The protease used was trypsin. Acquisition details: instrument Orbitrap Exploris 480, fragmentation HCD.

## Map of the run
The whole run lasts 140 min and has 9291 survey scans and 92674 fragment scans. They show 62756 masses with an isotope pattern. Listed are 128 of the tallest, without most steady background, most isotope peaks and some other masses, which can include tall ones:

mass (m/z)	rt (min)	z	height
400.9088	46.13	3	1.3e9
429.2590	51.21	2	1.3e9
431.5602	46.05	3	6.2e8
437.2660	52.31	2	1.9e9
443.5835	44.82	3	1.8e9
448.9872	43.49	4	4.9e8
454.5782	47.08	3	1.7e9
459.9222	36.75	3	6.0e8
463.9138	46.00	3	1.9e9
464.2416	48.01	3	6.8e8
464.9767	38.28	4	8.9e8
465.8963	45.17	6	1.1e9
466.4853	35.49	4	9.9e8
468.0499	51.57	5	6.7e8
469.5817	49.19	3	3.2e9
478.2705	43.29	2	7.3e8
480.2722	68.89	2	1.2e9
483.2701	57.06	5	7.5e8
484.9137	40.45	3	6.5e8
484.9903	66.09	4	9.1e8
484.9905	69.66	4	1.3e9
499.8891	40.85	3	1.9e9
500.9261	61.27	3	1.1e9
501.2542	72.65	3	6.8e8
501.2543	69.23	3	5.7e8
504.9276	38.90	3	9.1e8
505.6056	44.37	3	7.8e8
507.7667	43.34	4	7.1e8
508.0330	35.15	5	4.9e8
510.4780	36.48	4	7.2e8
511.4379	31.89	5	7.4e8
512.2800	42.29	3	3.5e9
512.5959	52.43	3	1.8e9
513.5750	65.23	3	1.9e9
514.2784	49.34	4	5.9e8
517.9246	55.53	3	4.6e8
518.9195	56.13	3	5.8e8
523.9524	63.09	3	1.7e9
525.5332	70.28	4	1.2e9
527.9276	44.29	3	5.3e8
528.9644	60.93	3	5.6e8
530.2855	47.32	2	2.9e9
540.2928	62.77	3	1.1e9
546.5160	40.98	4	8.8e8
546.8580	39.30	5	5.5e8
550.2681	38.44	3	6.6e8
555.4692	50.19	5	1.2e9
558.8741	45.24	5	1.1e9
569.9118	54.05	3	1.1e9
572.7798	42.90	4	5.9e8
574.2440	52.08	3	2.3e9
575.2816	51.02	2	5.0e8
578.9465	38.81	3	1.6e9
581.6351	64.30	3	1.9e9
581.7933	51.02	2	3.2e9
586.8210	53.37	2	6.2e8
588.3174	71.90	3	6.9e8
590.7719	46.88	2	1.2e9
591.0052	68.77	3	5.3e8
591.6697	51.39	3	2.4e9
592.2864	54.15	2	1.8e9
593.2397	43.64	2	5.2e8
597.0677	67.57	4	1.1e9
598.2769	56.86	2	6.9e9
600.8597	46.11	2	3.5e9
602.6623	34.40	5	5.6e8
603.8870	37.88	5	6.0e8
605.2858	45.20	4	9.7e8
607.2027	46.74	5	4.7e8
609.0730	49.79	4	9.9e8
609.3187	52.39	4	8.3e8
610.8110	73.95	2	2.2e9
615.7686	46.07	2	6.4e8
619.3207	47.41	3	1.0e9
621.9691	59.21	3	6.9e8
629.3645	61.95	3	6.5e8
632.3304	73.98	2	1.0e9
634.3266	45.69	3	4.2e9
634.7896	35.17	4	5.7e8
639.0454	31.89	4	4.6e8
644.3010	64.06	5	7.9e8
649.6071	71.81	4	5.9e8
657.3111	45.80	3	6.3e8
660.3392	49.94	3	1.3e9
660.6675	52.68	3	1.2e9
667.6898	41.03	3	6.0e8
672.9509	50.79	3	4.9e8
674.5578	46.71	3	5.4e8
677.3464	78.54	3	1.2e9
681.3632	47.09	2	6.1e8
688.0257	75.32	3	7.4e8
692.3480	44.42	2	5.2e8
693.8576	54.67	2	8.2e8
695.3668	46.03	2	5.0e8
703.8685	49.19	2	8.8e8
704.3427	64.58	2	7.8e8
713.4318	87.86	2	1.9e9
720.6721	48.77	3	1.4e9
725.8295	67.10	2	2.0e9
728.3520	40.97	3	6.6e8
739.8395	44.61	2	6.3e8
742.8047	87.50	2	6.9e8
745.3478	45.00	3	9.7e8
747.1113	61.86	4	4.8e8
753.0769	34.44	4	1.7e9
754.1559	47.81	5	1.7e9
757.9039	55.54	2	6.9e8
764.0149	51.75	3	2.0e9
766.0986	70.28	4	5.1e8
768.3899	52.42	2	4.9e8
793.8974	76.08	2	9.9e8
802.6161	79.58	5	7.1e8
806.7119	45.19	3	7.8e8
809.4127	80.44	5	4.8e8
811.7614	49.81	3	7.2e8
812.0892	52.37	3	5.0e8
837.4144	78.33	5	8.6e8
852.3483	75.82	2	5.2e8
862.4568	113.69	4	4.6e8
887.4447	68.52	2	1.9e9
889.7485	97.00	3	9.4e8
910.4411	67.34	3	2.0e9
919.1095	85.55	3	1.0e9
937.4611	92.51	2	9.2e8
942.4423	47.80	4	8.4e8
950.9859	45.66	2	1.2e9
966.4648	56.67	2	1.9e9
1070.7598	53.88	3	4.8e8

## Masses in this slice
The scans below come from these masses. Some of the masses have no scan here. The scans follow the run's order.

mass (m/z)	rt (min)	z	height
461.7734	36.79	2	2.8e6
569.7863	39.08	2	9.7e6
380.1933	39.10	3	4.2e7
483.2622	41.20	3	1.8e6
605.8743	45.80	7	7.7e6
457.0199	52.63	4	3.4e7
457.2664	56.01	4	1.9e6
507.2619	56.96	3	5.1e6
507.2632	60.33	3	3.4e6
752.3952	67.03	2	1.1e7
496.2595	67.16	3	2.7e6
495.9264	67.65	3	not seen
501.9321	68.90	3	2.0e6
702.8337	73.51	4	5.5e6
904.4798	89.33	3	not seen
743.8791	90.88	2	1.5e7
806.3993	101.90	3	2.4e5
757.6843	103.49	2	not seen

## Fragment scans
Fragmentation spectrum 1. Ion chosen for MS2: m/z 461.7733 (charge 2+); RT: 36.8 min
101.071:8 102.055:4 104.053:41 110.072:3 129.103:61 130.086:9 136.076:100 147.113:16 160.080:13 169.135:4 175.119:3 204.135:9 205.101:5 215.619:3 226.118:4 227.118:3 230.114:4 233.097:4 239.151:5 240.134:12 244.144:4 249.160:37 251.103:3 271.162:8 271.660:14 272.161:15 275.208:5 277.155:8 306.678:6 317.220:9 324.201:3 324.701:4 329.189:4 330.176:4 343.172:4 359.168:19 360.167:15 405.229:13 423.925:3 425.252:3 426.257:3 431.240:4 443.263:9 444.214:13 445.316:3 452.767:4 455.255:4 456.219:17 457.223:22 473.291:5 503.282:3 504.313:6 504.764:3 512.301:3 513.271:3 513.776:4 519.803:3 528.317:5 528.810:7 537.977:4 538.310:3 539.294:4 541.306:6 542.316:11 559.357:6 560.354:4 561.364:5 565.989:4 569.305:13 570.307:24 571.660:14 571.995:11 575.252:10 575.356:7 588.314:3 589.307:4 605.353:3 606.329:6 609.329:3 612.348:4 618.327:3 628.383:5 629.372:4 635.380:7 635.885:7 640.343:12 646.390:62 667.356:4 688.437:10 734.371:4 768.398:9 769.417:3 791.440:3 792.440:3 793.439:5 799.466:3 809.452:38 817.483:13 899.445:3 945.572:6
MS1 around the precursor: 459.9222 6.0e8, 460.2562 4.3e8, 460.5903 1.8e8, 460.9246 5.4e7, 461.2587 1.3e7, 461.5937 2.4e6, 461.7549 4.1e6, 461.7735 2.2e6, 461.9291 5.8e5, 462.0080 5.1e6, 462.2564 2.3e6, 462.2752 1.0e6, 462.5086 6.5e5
Annotated peaks: 147.11 is y1 +K, 204.14 is y2 +G, 317.22 is y3 +L, 445.32 is y4 +K, 559.36 is y5 +N, 646.39 is y6 +S, 809.45 is y7 +Y, 405.23 is y7²⁺, 277.16 is b2 +IY, 606.33 is b5 +SNK, 129.10 is y1-H2O, 130.09 is y1-NH3, 628.38 is y6-H2O, 791.44 is y7-H2O, 588.31 is b5-H2O, 589.31 is b5-NH3, 249.16 is a2, 452.77 is precursor-H2O²⁺, 330.18 is internal SNK, 443.26 is internal SNKL, 136.08 is Imm-Y
Likeliest peptide: IYSNKLGK
Probability correct: 99%
Next best: none

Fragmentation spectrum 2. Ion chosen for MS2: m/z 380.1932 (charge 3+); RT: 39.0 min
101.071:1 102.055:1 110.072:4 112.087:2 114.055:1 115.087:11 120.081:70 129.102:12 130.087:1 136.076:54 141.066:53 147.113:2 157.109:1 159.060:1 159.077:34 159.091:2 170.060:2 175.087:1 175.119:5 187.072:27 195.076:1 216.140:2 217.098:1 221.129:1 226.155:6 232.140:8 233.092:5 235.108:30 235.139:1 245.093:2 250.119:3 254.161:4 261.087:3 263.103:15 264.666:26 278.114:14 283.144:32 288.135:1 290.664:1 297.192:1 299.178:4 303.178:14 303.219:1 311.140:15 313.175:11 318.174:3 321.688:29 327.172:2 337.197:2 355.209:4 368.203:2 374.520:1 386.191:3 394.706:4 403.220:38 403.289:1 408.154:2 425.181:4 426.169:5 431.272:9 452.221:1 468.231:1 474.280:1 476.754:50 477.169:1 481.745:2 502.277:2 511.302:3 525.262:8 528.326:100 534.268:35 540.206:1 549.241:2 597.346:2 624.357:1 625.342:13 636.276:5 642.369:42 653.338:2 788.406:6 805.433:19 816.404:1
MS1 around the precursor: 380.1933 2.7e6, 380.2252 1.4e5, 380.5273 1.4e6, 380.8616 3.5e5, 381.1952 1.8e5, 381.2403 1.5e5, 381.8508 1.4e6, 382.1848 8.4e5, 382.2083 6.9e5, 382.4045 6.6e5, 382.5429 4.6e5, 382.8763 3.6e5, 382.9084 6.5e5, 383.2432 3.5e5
Annotated peaks: 175.12 is y1 +R, 232.14 is y2 +G, 303.18 is y3 +A, 431.27 is y4 +K, 216.14 is y4²⁺, 528.33 is y5 +P, 264.67 is y5²⁺, 642.37 is y6 +N, 321.69 is y6²⁺, 805.43 is y7 +Y, 403.22 is y7²⁺, 476.75 is y8²⁺ +F, 318.17 is y8³⁺, 534.27 is y9²⁺ +D, 187.07 is b2 +AD, 157.11 is y1-H2O, 511.30 is y5-NH3, 625.34 is y6-NH3, 313.18 is y6-NH3²⁺, 788.41 is y7-NH3, 394.71 is y7-NH3²⁺, 525.26 is y9-H2O²⁺, 159.08 is a2, 374.52 is precursor-NH3³⁺, 226.16 is internal PK, 235.11 is internal DF-CO, 250.12 is internal YN-CO, 263.10 is internal DF, 278.11 is internal YN, 283.14 is internal FY-CO, 297.19 is internal PKA, 311.14 is internal FY, 425.18 is internal FYN, 426.17 is internal DFY, 540.21 is internal DFYN, 112.09 is Imm-R-NH3, 120.08 is Imm-F, 136.08 is Imm-Y
Likeliest peptide: ADFYNPKAGR
Probability correct: 99%
Next best: none

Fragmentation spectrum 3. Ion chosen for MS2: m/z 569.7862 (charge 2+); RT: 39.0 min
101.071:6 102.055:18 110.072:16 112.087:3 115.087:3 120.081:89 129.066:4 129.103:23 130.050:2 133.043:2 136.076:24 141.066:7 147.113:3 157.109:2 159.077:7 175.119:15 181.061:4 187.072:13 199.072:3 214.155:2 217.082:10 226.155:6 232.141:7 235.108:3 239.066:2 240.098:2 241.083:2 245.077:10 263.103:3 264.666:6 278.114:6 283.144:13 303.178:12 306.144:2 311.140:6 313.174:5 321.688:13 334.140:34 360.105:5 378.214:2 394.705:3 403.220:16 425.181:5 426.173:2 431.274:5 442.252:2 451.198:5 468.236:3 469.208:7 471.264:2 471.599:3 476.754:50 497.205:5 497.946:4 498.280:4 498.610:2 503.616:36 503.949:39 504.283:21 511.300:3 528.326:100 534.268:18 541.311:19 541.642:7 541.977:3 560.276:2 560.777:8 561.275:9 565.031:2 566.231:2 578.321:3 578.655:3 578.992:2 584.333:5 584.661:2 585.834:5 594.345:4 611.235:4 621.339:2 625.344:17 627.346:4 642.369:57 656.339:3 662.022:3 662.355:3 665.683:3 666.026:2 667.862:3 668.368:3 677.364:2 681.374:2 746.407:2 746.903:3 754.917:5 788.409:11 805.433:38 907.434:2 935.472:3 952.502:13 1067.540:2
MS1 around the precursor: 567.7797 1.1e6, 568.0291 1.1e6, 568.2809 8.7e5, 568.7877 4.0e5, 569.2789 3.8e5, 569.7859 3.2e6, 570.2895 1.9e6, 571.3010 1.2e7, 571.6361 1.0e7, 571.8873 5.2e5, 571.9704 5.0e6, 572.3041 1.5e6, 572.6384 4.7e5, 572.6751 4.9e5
The same neutral mass as scan 2, at another charge and at about the same time. Recurring here: scan 2's y5, y5²⁺, y6, y6²⁺, y7, y7²⁺, y8²⁺ and y9²⁺.
Annotated peaks: 175.12 is y1 +R, 232.14 is y2 +G, 303.18 is y3 +A, 431.27 is y4 +K, 528.33 is y5 +P, 264.67 is y5²⁺, 642.37 is y6 +N, 321.69 is y6²⁺, 805.43 is y7 +Y, 403.22 is y7²⁺, 952.50 is y8 +F, 476.75 is y8²⁺, 534.27 is y9²⁺ +D, 187.07 is b2 +AD, 334.14 is b3 +F, 497.21 is b4 +Y, 907.43 is b8, 157.11 is y1-H2O, 511.30 is y5-NH3, 625.34 is y6-NH3, 313.17 is y6-NH3²⁺, 788.41 is y7-NH3, 394.71 is y7-NH3²⁺, 935.47 is y8-NH3, 159.08 is a2, 306.14 is a3, 469.21 is a4, 560.78 is precursor-H2O²⁺, 561.28 is precursor-NH3²⁺, 101.07 is internal AG-CO, 129.07 is internal AG, 226.16 is internal PK, 235.11 is internal DF-CO, 263.10 is internal DF, 278.11 is internal YN, 283.14 is internal FY-CO, 311.14 is internal FY, 425.18 is internal FYN, 112.09 is Imm-R-NH3, 120.08 is Imm-F, 136.08 is Imm-Y
Likeliest peptide: ADFYNPKAGR
Probability correct: 99%
Next best: none

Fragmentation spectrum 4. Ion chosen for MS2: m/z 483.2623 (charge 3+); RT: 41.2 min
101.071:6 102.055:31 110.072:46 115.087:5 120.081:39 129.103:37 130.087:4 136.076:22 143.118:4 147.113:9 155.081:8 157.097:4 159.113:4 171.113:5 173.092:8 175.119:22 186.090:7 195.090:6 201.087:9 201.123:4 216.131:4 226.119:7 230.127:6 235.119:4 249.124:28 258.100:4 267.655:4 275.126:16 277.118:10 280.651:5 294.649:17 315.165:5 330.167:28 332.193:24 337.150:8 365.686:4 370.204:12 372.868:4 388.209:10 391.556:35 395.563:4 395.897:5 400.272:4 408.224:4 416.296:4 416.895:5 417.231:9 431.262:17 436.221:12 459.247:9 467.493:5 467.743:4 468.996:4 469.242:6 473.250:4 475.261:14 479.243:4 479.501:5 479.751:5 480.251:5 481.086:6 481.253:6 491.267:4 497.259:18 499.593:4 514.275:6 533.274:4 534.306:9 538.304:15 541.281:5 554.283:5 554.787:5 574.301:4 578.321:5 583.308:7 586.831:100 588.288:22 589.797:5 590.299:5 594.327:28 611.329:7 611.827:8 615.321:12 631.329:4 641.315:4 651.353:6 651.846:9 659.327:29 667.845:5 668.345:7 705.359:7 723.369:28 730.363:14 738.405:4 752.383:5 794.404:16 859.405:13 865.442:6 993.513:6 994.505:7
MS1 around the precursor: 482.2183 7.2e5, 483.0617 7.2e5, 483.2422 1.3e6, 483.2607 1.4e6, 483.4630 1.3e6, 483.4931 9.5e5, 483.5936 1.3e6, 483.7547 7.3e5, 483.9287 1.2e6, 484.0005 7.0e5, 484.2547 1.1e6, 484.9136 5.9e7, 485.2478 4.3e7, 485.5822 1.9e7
Annotated peaks: 175.12 is y1 +R, 400.27 is y3 +PK, 993.51 is y8, 497.26 is y8²⁺, 554.28 is y9²⁺ +N, 589.80 is y10²⁺ +A, 667.85 is y12²⁺ +GV, 171.11 is b2 +LG, 659.33 is y12-NH3²⁺, 534.31 is b6-H2O, 143.12 is a2, 102.06 is Imm-E, 110.07 is Imm-H, 554.79 is y9²⁺ isotope, 590.30 is y10²⁺ isotope, 668.35 is y12²⁺ isotope
Likeliest peptide: LGVANPEETHPKR
Probability correct: 60%
Next best: none

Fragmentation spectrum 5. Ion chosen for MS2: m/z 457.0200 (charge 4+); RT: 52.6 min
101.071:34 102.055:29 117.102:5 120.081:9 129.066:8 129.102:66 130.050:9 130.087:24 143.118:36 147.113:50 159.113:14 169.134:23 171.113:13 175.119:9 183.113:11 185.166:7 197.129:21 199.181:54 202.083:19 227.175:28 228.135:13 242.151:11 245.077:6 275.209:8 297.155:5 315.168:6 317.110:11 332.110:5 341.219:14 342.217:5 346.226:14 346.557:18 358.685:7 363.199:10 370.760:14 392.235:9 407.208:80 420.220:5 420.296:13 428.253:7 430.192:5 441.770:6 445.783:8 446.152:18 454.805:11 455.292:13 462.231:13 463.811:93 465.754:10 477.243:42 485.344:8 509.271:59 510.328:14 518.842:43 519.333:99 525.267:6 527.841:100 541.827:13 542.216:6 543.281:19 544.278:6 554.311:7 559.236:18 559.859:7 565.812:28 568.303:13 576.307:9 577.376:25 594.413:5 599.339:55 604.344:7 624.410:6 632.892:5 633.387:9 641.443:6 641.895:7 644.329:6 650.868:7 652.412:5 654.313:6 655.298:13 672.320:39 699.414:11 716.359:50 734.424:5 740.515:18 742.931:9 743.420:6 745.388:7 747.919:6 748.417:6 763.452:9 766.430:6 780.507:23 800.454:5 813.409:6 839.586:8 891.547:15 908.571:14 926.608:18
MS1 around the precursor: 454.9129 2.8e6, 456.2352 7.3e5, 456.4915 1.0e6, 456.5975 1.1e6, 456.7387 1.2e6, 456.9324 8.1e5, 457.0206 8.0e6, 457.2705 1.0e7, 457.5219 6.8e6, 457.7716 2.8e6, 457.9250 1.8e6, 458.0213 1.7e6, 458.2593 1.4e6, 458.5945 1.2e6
Annotated peaks: 147.11 is y1 +K, 275.21 is y2 +K, 485.34 is y4 +PI, 641.44 is y5 +R, 740.52 is y6 +V, 370.76 is y6²⁺, 839.59 is y7 +V, 420.30 is y7²⁺, 926.61 is y8 +S, 463.81 is y8²⁺, 527.84 is y9²⁺ +Q, 577.38 is y10²⁺ +V, 641.90 is y11²⁺ +E, 699.41 is y12²⁺ +D, 742.93 is y13²⁺ +S, 227.18 is b2 +II, 341.22 is b3 +N, 428.25 is b4 +S, 543.28 is b5 +D, 672.32 is b6 +E, 129.10 is y1-H2O, 130.09 is y1-NH3, 454.81 is y8-H2O²⁺, 455.29 is y8-NH3²⁺, 518.84 is y9-H2O²⁺, 519.33 is y9-NH3²⁺, 632.89 is y11-H2O²⁺, 633.39 is y11-NH3²⁺, 734.42 is y13-NH3²⁺, 525.27 is b5-H2O, 654.31 is b6-H2O, 655.30 is b6-NH3, 199.18 is a2, 644.33 is a6, 202.08 is internal NS, 228.14 is internal IN, 245.08 is internal DE, 297.16 is internal INS-H2O, 315.17 is internal INS, 317.11 is internal NSD, 332.11 is internal SDE, 430.19 is internal INSD, 446.15 is internal NSDE, 101.07 is Imm-Q, 102.06 is Imm-E
Likeliest peptide: IINSDEVQSVVRPIKK
Probability correct: 99%
Next best: none
Further peaks fit a co-eluting peptide: IDKSQVHEVVLVGGSTR (4+, m/z 456.76): 175.12 is y1, 363.20 is y3, 420.22 is y4, 477.24 is y5, 576.31 is y6

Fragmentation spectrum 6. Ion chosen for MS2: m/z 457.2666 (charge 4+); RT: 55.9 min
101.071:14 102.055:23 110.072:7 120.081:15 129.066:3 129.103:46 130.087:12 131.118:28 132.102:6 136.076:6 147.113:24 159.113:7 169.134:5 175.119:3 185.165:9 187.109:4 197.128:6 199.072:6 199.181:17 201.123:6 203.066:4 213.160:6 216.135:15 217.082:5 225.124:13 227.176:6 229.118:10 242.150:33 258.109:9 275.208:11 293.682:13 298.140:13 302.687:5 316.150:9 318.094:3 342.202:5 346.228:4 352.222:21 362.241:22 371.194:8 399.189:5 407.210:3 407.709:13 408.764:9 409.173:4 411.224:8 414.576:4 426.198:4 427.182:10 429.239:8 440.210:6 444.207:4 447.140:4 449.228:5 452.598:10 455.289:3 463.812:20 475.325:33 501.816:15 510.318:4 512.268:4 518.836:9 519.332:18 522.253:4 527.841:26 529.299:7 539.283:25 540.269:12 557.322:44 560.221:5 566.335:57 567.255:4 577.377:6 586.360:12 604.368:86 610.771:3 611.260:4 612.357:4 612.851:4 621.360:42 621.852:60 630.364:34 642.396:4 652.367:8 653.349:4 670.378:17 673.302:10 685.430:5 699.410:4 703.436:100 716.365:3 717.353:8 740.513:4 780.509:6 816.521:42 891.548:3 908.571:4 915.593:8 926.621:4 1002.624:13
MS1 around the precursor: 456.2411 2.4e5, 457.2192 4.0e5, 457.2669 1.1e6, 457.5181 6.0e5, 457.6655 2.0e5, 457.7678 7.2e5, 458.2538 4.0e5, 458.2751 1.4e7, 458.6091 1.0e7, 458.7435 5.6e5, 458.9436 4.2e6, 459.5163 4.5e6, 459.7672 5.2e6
Relative to scan 5, this peptide measures about 0.99 Da heavier. The peaks in common include scan 5's y1, y2, y6, y8, y8²⁺, y9²⁺, y10²⁺ and y12²⁺. Moved by the same mass: scan 5's b3 to 342.20, b4 to 429.24, b6 to 673.30.
Annotated peaks: 147.11 is y1 +K, 275.21 is y2 +K, 740.51 is y6, 926.62 is y8 +SV, 463.81 is y8²⁺, 527.84 is y9²⁺ +Q, 577.38 is y10²⁺ +V, 699.41 is y12²⁺ +DE, 227.18 is b2 +II, 342.20 is b3 +N[Deamidated], 429.24 is b4 +S, 673.30 is b6 +DE, 129.10 is y1-H2O, 130.09 is y1-NH3, 518.84 is y9-H2O²⁺, 519.33 is y9-NH3²⁺, 411.22 is b4-H2O, 199.18 is a2, 101.07 is Imm-Q, 102.06 is Imm-E
Likeliest peptide: IIN[Deamidated]SDEVQSVVRPIKK
Probability correct: 98%
Next best: none

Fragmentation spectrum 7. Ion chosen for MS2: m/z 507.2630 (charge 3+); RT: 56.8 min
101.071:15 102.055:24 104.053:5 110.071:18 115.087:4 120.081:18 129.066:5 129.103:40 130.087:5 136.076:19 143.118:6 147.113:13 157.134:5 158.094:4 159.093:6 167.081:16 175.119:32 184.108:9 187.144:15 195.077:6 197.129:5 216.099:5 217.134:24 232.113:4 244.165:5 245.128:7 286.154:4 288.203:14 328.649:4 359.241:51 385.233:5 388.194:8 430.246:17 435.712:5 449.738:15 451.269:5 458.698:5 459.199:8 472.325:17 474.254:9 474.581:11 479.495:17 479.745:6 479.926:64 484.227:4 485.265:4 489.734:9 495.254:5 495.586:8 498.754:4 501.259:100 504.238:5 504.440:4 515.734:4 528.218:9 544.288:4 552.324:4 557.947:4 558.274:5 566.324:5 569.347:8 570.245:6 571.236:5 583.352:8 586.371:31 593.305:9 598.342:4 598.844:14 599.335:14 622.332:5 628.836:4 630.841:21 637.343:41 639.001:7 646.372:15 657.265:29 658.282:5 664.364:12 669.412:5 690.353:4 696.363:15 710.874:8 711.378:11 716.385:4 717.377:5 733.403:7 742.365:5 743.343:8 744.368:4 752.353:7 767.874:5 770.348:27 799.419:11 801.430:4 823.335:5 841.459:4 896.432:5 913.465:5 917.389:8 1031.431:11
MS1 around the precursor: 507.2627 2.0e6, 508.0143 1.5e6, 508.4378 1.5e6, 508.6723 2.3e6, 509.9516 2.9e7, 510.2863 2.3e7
Annotated peaks: 175.12 is y1 +R, 288.20 is y2 +I, 359.24 is y3 +A, 472.33 is y4 +L, 586.37 is y5 +N, 733.40 is y6 +M[Oxidation], 566.32 is y9²⁺ +REL, 630.84 is y10²⁺ +E, 696.36 is y11²⁺ +M, 158.09 is y1-NH3, 569.35 is y5-NH3, 598.84 is y10-CH4SO²⁺, 622.33 is y10-NH3²⁺, 664.36 is y11-CH4SO²⁺, 657.27 is b5-NH3, 328.65 is b5-H2O²⁺, 770.35 is b6-NH3, 917.39 is b7-NH3, 459.20 is b7-NH3²⁺, 1031.43 is b8-NH3, 101.07 is a1, 232.11 is a2, 501.26 is precursor-H2O³⁺, 102.06 is Imm-E, 104.05 is Imm-M
Likeliest peptide: QMERELM[Oxidation]NLAIR
Probability correct: 99%
Next best: none

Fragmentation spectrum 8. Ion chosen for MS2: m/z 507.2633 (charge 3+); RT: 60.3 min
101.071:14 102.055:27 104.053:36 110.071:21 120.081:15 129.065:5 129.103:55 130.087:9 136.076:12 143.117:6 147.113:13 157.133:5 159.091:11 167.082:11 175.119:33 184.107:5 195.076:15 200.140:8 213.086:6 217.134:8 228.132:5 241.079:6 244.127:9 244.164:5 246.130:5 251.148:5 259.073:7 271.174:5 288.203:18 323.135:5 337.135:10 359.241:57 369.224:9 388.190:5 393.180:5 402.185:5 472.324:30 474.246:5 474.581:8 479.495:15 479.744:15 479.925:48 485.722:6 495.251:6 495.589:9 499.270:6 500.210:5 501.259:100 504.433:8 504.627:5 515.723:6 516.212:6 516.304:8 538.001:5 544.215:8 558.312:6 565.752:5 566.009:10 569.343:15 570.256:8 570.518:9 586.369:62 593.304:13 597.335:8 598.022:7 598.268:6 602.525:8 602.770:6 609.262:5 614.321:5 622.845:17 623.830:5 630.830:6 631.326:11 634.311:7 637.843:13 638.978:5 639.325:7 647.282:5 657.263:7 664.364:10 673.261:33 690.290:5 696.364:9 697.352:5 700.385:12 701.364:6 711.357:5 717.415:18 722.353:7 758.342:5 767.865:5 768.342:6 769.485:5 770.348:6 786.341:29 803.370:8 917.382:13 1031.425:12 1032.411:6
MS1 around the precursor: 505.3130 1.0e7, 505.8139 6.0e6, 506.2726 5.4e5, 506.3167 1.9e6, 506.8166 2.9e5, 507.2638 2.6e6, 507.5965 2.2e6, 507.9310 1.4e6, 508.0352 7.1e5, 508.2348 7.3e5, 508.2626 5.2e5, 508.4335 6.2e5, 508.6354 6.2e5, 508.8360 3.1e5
Same precursor as scan 7, but 3 min later. A modification may sit on another residue here, which would move the fragments between the two sites. Recurring here: that scan's y1, y2, y3, y4, y5 and y11²⁺.
Annotated peaks: 175.12 is y1 +R, 288.20 is y2 +I, 359.24 is y3 +A, 472.32 is y4 +L, 586.37 is y5 +N, 717.42 is y6 +M, 622.85 is y10²⁺, 696.36 is y11²⁺ +M[Oxidation], 690.29 is b5, 803.37 is b6 +L, 402.19 is b6²⁺, 271.17 is y2-NH3, 569.34 is y5-NH3, 700.39 is y6-NH3, 614.32 is y10-NH3²⁺, 664.36 is y11-CH4SO²⁺, 259.07 is b2-NH3, 544.22 is b4-NH3, 673.26 is b5-NH3, 337.14 is b5-NH3²⁺, 786.34 is b6-NH3, 393.18 is b6-H2O²⁺, 917.38 is b7-NH3, 1031.43 is b8-NH3, 515.72 is b8-H2O²⁺, 516.21 is b8-NH3²⁺, 101.07 is a1, 501.26 is precursor-H2O³⁺, 102.06 is Imm-E, 104.05 is Imm-M
Likeliest peptide: QM[Oxidation]ERELMNLAIR
Probability correct: 99%
Next best: none

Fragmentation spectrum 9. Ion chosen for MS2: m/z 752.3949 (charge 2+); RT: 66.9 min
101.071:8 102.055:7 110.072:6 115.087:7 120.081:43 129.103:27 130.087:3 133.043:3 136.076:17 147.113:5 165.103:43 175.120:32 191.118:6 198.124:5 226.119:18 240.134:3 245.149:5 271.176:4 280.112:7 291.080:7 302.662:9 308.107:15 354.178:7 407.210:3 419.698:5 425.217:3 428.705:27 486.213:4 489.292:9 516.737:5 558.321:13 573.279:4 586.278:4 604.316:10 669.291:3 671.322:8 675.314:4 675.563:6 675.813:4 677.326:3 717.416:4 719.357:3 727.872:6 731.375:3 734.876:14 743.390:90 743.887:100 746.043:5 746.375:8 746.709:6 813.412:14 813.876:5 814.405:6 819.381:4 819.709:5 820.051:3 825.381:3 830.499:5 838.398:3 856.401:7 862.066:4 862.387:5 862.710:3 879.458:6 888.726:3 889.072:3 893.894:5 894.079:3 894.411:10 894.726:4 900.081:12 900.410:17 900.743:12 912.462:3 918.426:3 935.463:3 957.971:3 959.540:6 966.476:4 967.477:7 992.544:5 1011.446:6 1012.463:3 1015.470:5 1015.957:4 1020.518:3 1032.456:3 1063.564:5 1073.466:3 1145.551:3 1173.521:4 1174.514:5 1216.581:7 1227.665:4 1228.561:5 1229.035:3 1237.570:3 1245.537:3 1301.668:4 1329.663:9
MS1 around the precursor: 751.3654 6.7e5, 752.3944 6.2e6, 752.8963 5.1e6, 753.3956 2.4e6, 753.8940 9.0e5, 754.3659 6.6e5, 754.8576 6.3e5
Relative to scan 7, this peptide measures about 15.99 Da lighter. Shared peaks include that scan's y1. Shifted by that mass, divided by the ion's charge: that scan's y6 to 717.42, y9²⁺ to 558.32.
Annotated peaks: 175.12 is y1 +R, 717.42 is y6, 830.50 is y7 +L, 959.54 is y8 +E, 558.32 is y9²⁺ +R, 918.43 is b7, 1032.46 is b8 +N, 516.74 is b8²⁺, 1145.55 is b9 +L, 573.28 is b9²⁺, 1216.58 is b10 +A, 1329.66 is b11 +I, 271.18 is y2-NH3, 1227.67 is y10-NH3, 900.41 is b7-H2O, 101.07 is a1, 743.39 is precursor-H2O²⁺, 743.89 is precursor-NH3²⁺, 102.06 is Imm-E
Likeliest peptide: QMERELMNLAIR
Probability correct: 99%
Next best: none

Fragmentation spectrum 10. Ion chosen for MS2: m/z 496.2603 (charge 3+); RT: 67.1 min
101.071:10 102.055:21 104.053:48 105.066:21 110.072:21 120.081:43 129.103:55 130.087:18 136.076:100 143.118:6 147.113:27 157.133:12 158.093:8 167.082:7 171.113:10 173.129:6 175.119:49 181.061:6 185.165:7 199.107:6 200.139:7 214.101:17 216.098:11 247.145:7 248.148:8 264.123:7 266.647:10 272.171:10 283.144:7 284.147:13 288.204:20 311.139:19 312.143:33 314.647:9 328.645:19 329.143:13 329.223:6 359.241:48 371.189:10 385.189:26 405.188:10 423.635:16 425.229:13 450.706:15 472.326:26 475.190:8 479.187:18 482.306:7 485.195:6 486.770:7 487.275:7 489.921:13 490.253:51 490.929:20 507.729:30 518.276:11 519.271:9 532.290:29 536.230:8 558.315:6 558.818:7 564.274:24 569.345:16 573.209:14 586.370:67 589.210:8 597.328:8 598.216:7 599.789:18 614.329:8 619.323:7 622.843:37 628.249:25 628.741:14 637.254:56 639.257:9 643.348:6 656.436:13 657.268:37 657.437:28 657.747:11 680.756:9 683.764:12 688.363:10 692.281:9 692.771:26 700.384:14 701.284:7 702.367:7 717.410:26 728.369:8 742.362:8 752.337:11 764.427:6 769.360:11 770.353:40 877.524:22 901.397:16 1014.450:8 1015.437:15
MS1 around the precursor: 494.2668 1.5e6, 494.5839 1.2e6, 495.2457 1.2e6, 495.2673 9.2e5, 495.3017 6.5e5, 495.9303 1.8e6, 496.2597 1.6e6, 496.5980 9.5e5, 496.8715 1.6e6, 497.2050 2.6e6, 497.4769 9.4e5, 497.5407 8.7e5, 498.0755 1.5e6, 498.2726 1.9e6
Against scan 9, this peptide measures about 17.02 Da lighter. Shared peaks include that scan's y1 and y6. Shifted by that mass: that scan's b7 to 901.40, b8 to 1015.44.
Annotated peaks: 175.12 is y1 +R, 288.20 is y2 +I, 359.24 is y3 +A, 472.33 is y4 +L, 586.37 is y5 +N, 717.41 is y6 +M, 622.84 is y10²⁺, 688.36 is y11²⁺ +M, 657.27 is b5, 770.35 is b6 +L, 901.40 is b7 +M, 1015.44 is b8 +N, 158.09 is y1-NH3, 569.35 is y5-NH3, 700.38 is y6-NH3, 614.33 is y10-NH3²⁺, 639.26 is b5-H2O, 752.34 is b6-H2O, 742.36 is a6, 490.25 is precursor-H2O³⁺, 101.07 is Imm-Q, 102.06 is Imm-E, 104.05 is Imm-M
Likeliest peptide: [Gln->pyro-Glu]-QMERELMNLAIR
Probability correct: 90%
Next best: none

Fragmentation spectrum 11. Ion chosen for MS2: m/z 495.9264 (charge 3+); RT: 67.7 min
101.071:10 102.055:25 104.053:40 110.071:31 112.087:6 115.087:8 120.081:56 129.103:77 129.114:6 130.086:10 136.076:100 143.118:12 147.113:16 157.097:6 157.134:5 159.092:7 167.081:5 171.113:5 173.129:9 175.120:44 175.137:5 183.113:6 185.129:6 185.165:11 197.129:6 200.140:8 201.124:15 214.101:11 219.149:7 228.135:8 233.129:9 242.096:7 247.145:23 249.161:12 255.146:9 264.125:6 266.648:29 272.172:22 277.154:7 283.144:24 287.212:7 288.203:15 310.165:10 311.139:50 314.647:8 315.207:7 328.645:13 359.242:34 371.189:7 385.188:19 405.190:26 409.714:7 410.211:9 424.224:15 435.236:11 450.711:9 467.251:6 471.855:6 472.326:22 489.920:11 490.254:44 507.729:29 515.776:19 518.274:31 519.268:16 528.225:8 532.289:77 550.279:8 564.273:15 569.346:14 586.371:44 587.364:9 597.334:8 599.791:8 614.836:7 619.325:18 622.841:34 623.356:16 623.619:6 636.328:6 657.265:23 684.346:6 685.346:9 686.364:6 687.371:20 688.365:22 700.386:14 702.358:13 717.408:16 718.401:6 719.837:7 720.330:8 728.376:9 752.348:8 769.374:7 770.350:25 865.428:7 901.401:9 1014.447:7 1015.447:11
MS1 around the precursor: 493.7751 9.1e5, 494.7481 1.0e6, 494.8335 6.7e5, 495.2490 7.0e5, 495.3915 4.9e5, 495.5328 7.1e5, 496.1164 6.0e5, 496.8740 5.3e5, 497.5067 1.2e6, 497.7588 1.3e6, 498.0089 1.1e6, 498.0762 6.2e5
Annotated peaks: no assignments
Likeliest peptide: no peptide assigned

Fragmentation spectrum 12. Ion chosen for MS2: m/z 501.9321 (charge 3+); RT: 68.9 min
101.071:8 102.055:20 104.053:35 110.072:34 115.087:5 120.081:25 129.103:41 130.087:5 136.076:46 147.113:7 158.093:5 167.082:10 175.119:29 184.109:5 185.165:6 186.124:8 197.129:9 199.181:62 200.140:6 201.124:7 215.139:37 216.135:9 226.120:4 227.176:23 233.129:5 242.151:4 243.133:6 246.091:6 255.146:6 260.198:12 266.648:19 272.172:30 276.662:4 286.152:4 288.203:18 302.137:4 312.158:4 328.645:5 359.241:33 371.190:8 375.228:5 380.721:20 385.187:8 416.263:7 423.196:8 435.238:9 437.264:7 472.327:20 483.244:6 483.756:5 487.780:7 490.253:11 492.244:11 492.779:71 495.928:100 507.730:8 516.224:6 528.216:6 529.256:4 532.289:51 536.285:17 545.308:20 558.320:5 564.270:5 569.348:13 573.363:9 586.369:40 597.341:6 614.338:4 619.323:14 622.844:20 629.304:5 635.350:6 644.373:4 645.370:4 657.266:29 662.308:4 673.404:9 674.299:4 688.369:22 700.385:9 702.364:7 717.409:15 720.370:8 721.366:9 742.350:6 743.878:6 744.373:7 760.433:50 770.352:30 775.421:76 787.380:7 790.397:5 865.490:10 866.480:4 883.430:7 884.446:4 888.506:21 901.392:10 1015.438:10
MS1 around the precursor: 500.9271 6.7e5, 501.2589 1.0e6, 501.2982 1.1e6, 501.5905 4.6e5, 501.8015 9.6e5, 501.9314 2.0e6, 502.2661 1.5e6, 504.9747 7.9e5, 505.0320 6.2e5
The same neutral mass as scan 9, in a different charge state, but 2 min later. Recurring here: that scan's y1, y6 and y9²⁺.
Annotated peaks: 175.12 is y1 +R, 288.20 is y2 +I, 359.24 is y3 +A, 472.33 is y4 +L, 586.37 is y5 +N, 717.41 is y6 +M, 558.32 is y9²⁺ +REL, 622.84 is y10²⁺ +E, 688.37 is y11²⁺ +M, 674.30 is b5, 787.38 is b6 +L, 158.09 is y1-NH3, 569.35 is y5-NH3, 700.39 is y6-NH3, 657.27 is b5-NH3, 328.65 is b5-H2O²⁺, 770.35 is b6-NH3, 385.19 is b6-H2O²⁺, 901.39 is b7-NH3, 1015.44 is b8-NH3, 507.73 is b8-H2O²⁺, 564.27 is b9-H2O²⁺, 101.07 is a1, 495.93 is precursor-H2O³⁺, 102.06 is Imm-E, 104.05 is Imm-M
Likeliest peptide: QMERELMNLAIR
Probability correct: 99%
Next best: none

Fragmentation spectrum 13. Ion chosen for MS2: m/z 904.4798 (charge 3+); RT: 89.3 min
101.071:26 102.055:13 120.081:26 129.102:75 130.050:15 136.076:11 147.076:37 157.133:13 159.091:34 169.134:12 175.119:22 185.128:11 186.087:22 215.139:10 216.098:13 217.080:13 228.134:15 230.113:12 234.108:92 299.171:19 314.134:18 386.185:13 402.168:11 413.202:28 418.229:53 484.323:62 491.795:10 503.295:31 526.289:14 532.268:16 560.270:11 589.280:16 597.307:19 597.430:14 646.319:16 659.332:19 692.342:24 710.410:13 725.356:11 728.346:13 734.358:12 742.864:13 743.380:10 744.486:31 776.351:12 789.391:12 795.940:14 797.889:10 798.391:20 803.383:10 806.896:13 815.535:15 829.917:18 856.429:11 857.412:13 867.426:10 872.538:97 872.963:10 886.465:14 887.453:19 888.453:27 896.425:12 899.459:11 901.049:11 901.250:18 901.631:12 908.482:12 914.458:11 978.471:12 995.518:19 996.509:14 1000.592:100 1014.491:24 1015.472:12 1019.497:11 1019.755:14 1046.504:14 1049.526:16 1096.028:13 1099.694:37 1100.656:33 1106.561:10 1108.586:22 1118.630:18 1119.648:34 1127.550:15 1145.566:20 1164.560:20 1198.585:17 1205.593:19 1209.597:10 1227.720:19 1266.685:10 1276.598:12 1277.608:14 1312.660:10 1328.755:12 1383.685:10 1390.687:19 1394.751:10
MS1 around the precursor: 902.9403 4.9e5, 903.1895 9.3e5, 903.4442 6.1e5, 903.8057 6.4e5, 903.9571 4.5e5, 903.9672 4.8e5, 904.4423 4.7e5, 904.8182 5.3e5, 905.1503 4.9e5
Annotated peaks: 175.12 is y1 +R, 484.32 is y4 +PIV, 744.49 is y6 +FL, 872.54 is y8 +GA, 1000.59 is y9 +Q, 1227.72 is y11 +QV, 1328.76 is y12 +T, 659.33 is b7, 1014.49 is b10 +PEE, 1127.55 is b11 +L, 1198.59 is b12 +A, 1312.66 is b13 +N, 1383.69 is b14 +A, 692.34 is b14²⁺, 742.86 is b15²⁺ +T, 806.90 is b16²⁺ +Q, 856.43 is b17²⁺ +V, 867.43 is b9-H2O, 734.36 is b15-NH3²⁺, 797.89 is b16-H2O²⁺, 798.39 is b16-NH3²⁺, 1049.53 is b21-NH3²⁺, 299.17 is internal LAN, 101.07 is Imm-Q, 102.06 is Imm-E, 120.08 is Imm-F
Likeliest peptide: VKAGDSTPEELANATQVQGAFLPIVR
Probability correct: 99%
Next best: none

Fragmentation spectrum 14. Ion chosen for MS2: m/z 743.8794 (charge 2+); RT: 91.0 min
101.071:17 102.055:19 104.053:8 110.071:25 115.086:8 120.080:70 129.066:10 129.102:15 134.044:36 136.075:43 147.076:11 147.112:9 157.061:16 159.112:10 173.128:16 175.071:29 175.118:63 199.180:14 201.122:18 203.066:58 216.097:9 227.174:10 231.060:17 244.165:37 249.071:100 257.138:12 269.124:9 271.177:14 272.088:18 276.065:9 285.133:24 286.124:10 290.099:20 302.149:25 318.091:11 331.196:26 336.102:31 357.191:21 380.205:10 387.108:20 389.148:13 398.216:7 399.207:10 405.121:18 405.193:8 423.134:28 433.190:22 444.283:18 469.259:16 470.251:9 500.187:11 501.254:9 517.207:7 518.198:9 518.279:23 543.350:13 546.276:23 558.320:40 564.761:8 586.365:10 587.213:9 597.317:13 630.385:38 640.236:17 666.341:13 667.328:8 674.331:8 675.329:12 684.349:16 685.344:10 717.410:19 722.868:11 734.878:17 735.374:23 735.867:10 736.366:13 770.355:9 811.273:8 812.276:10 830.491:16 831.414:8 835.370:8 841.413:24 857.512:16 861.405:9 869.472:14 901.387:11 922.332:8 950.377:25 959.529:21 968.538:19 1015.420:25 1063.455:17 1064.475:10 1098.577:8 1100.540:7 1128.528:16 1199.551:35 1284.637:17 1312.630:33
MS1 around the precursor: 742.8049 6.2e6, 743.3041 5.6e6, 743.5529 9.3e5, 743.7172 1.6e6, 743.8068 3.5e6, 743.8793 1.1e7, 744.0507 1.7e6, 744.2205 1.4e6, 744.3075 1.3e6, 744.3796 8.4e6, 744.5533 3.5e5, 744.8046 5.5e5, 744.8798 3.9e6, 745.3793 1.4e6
Same neutral mass as scan 10, at another charge, but 24 min later. The peaks in common include that scan's b6, b7, y1, y5 and y6.
Annotated peaks: 175.12 is y1 +R, 586.37 is y5, 717.41 is y6 +M, 830.49 is y7 +L, 959.53 is y8 +E, 558.32 is y9²⁺ +R, 770.36 is b6, 901.39 is b7 +M, 564.76 is b9²⁺ +NL, 1199.55 is b10 +A, 1312.63 is b11 +I, 271.18 is y2-NH3, 640.24 is b5-NH3, 1284.64 is a11, 734.88 is precursor-H2O²⁺, 101.07 is Imm-Q, 102.06 is Imm-E, 104.05 is Imm-M, 735.37 is precursor-H2O²⁺ isotope
Likeliest peptide: [Gln->pyro-Glu]-QMERELMNLAIR
Probability correct: 99%
Next best: none
Further peaks fit a co-eluting peptide: FGPMIQC[Carbamidomethyl]DLSSDD (2+, m/z 742.80): 134.04 is y1, 249.07 is y2, 302.15 is b3, 336.10 is y3, 423.13 is y4, 433.19 is b4, 546.28 is b5, 674.33 is b6, 811.27 is y7

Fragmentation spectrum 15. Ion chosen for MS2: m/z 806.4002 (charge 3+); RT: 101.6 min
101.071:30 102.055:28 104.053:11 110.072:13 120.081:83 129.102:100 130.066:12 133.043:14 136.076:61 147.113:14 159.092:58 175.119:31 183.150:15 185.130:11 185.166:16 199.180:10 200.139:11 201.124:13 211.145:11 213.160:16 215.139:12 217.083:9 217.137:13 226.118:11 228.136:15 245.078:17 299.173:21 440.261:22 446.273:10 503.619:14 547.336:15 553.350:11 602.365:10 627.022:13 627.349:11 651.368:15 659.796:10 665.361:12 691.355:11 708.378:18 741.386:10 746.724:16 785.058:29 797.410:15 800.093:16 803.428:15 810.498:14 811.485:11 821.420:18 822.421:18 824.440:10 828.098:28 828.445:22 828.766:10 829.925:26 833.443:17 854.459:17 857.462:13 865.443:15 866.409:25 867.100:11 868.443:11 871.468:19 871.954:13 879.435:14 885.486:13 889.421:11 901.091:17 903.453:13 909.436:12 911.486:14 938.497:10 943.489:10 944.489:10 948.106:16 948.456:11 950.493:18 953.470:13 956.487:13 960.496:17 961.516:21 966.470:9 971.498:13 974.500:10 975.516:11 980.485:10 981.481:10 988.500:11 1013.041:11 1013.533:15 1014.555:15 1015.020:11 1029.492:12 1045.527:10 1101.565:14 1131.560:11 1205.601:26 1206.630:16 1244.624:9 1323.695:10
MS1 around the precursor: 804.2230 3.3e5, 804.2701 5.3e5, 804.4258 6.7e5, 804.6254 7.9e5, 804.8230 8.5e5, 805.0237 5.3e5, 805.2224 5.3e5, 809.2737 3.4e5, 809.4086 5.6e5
Annotated peaks: no assignments
Likeliest peptide: unknown

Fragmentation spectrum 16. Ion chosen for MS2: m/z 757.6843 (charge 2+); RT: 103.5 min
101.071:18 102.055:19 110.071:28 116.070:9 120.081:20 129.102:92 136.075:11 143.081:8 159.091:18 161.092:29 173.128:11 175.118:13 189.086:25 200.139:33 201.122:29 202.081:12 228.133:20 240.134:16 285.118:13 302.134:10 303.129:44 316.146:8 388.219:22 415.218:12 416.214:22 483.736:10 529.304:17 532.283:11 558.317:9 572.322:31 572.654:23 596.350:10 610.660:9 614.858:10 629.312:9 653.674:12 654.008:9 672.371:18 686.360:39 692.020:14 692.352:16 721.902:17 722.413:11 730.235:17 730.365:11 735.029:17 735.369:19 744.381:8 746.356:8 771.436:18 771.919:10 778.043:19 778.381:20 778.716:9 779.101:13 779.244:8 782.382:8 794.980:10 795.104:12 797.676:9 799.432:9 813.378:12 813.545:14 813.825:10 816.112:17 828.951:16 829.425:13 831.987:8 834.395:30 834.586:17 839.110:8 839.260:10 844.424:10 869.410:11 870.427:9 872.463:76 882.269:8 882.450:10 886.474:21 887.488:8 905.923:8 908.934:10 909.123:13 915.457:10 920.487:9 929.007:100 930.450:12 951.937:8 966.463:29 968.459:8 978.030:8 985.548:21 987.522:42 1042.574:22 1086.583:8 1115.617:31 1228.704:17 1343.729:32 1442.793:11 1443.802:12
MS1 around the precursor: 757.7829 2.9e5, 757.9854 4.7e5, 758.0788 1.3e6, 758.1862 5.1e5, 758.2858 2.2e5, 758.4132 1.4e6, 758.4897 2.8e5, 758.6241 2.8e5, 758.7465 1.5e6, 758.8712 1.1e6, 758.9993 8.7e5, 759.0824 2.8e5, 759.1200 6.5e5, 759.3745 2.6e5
Annotated peaks: no assignments
Likeliest peptide: no confident match
Seems to contain ions of: TSNILSDVVDLKTSLPEWVR (3+, m/z 758.08): 175.12 is y1, 189.09 is b2, 303.13 is b3, 416.21 is b4, 686.36 is y5, 886.47 is y7, 987.52 is y8, 1115.62 is y9, 1228.70 is y10, 1343.73 is y11, 1442.79 is y12

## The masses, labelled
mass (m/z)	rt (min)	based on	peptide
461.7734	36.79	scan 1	IYSNKLGK
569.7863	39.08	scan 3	ADFYNPKAGR
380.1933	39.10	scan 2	ADFYNPKAGR
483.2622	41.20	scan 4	LGVANPEETHPKR (uncertain)
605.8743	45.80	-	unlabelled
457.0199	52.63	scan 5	IINSDEVQSVVRPIKK
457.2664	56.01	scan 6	IIN[Deamidated]SDEVQSVVRPIKK
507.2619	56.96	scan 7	QMERELM[Oxidation]NLAIR
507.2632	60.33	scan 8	QM[Oxidation]ERELMNLAIR
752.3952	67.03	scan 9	QMERELMNLAIR
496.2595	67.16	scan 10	[Gln->pyro-Glu]-QMERELMNLAIR
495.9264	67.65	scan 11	unlabelled
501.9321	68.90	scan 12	QMERELMNLAIR
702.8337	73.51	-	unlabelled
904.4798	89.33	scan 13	VKAGDSTPEELANATQVQGAFLPIVR
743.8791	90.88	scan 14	[Gln->pyro-Glu]-QMERELMNLAIR
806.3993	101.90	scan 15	unlabelled
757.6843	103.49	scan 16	unlabelled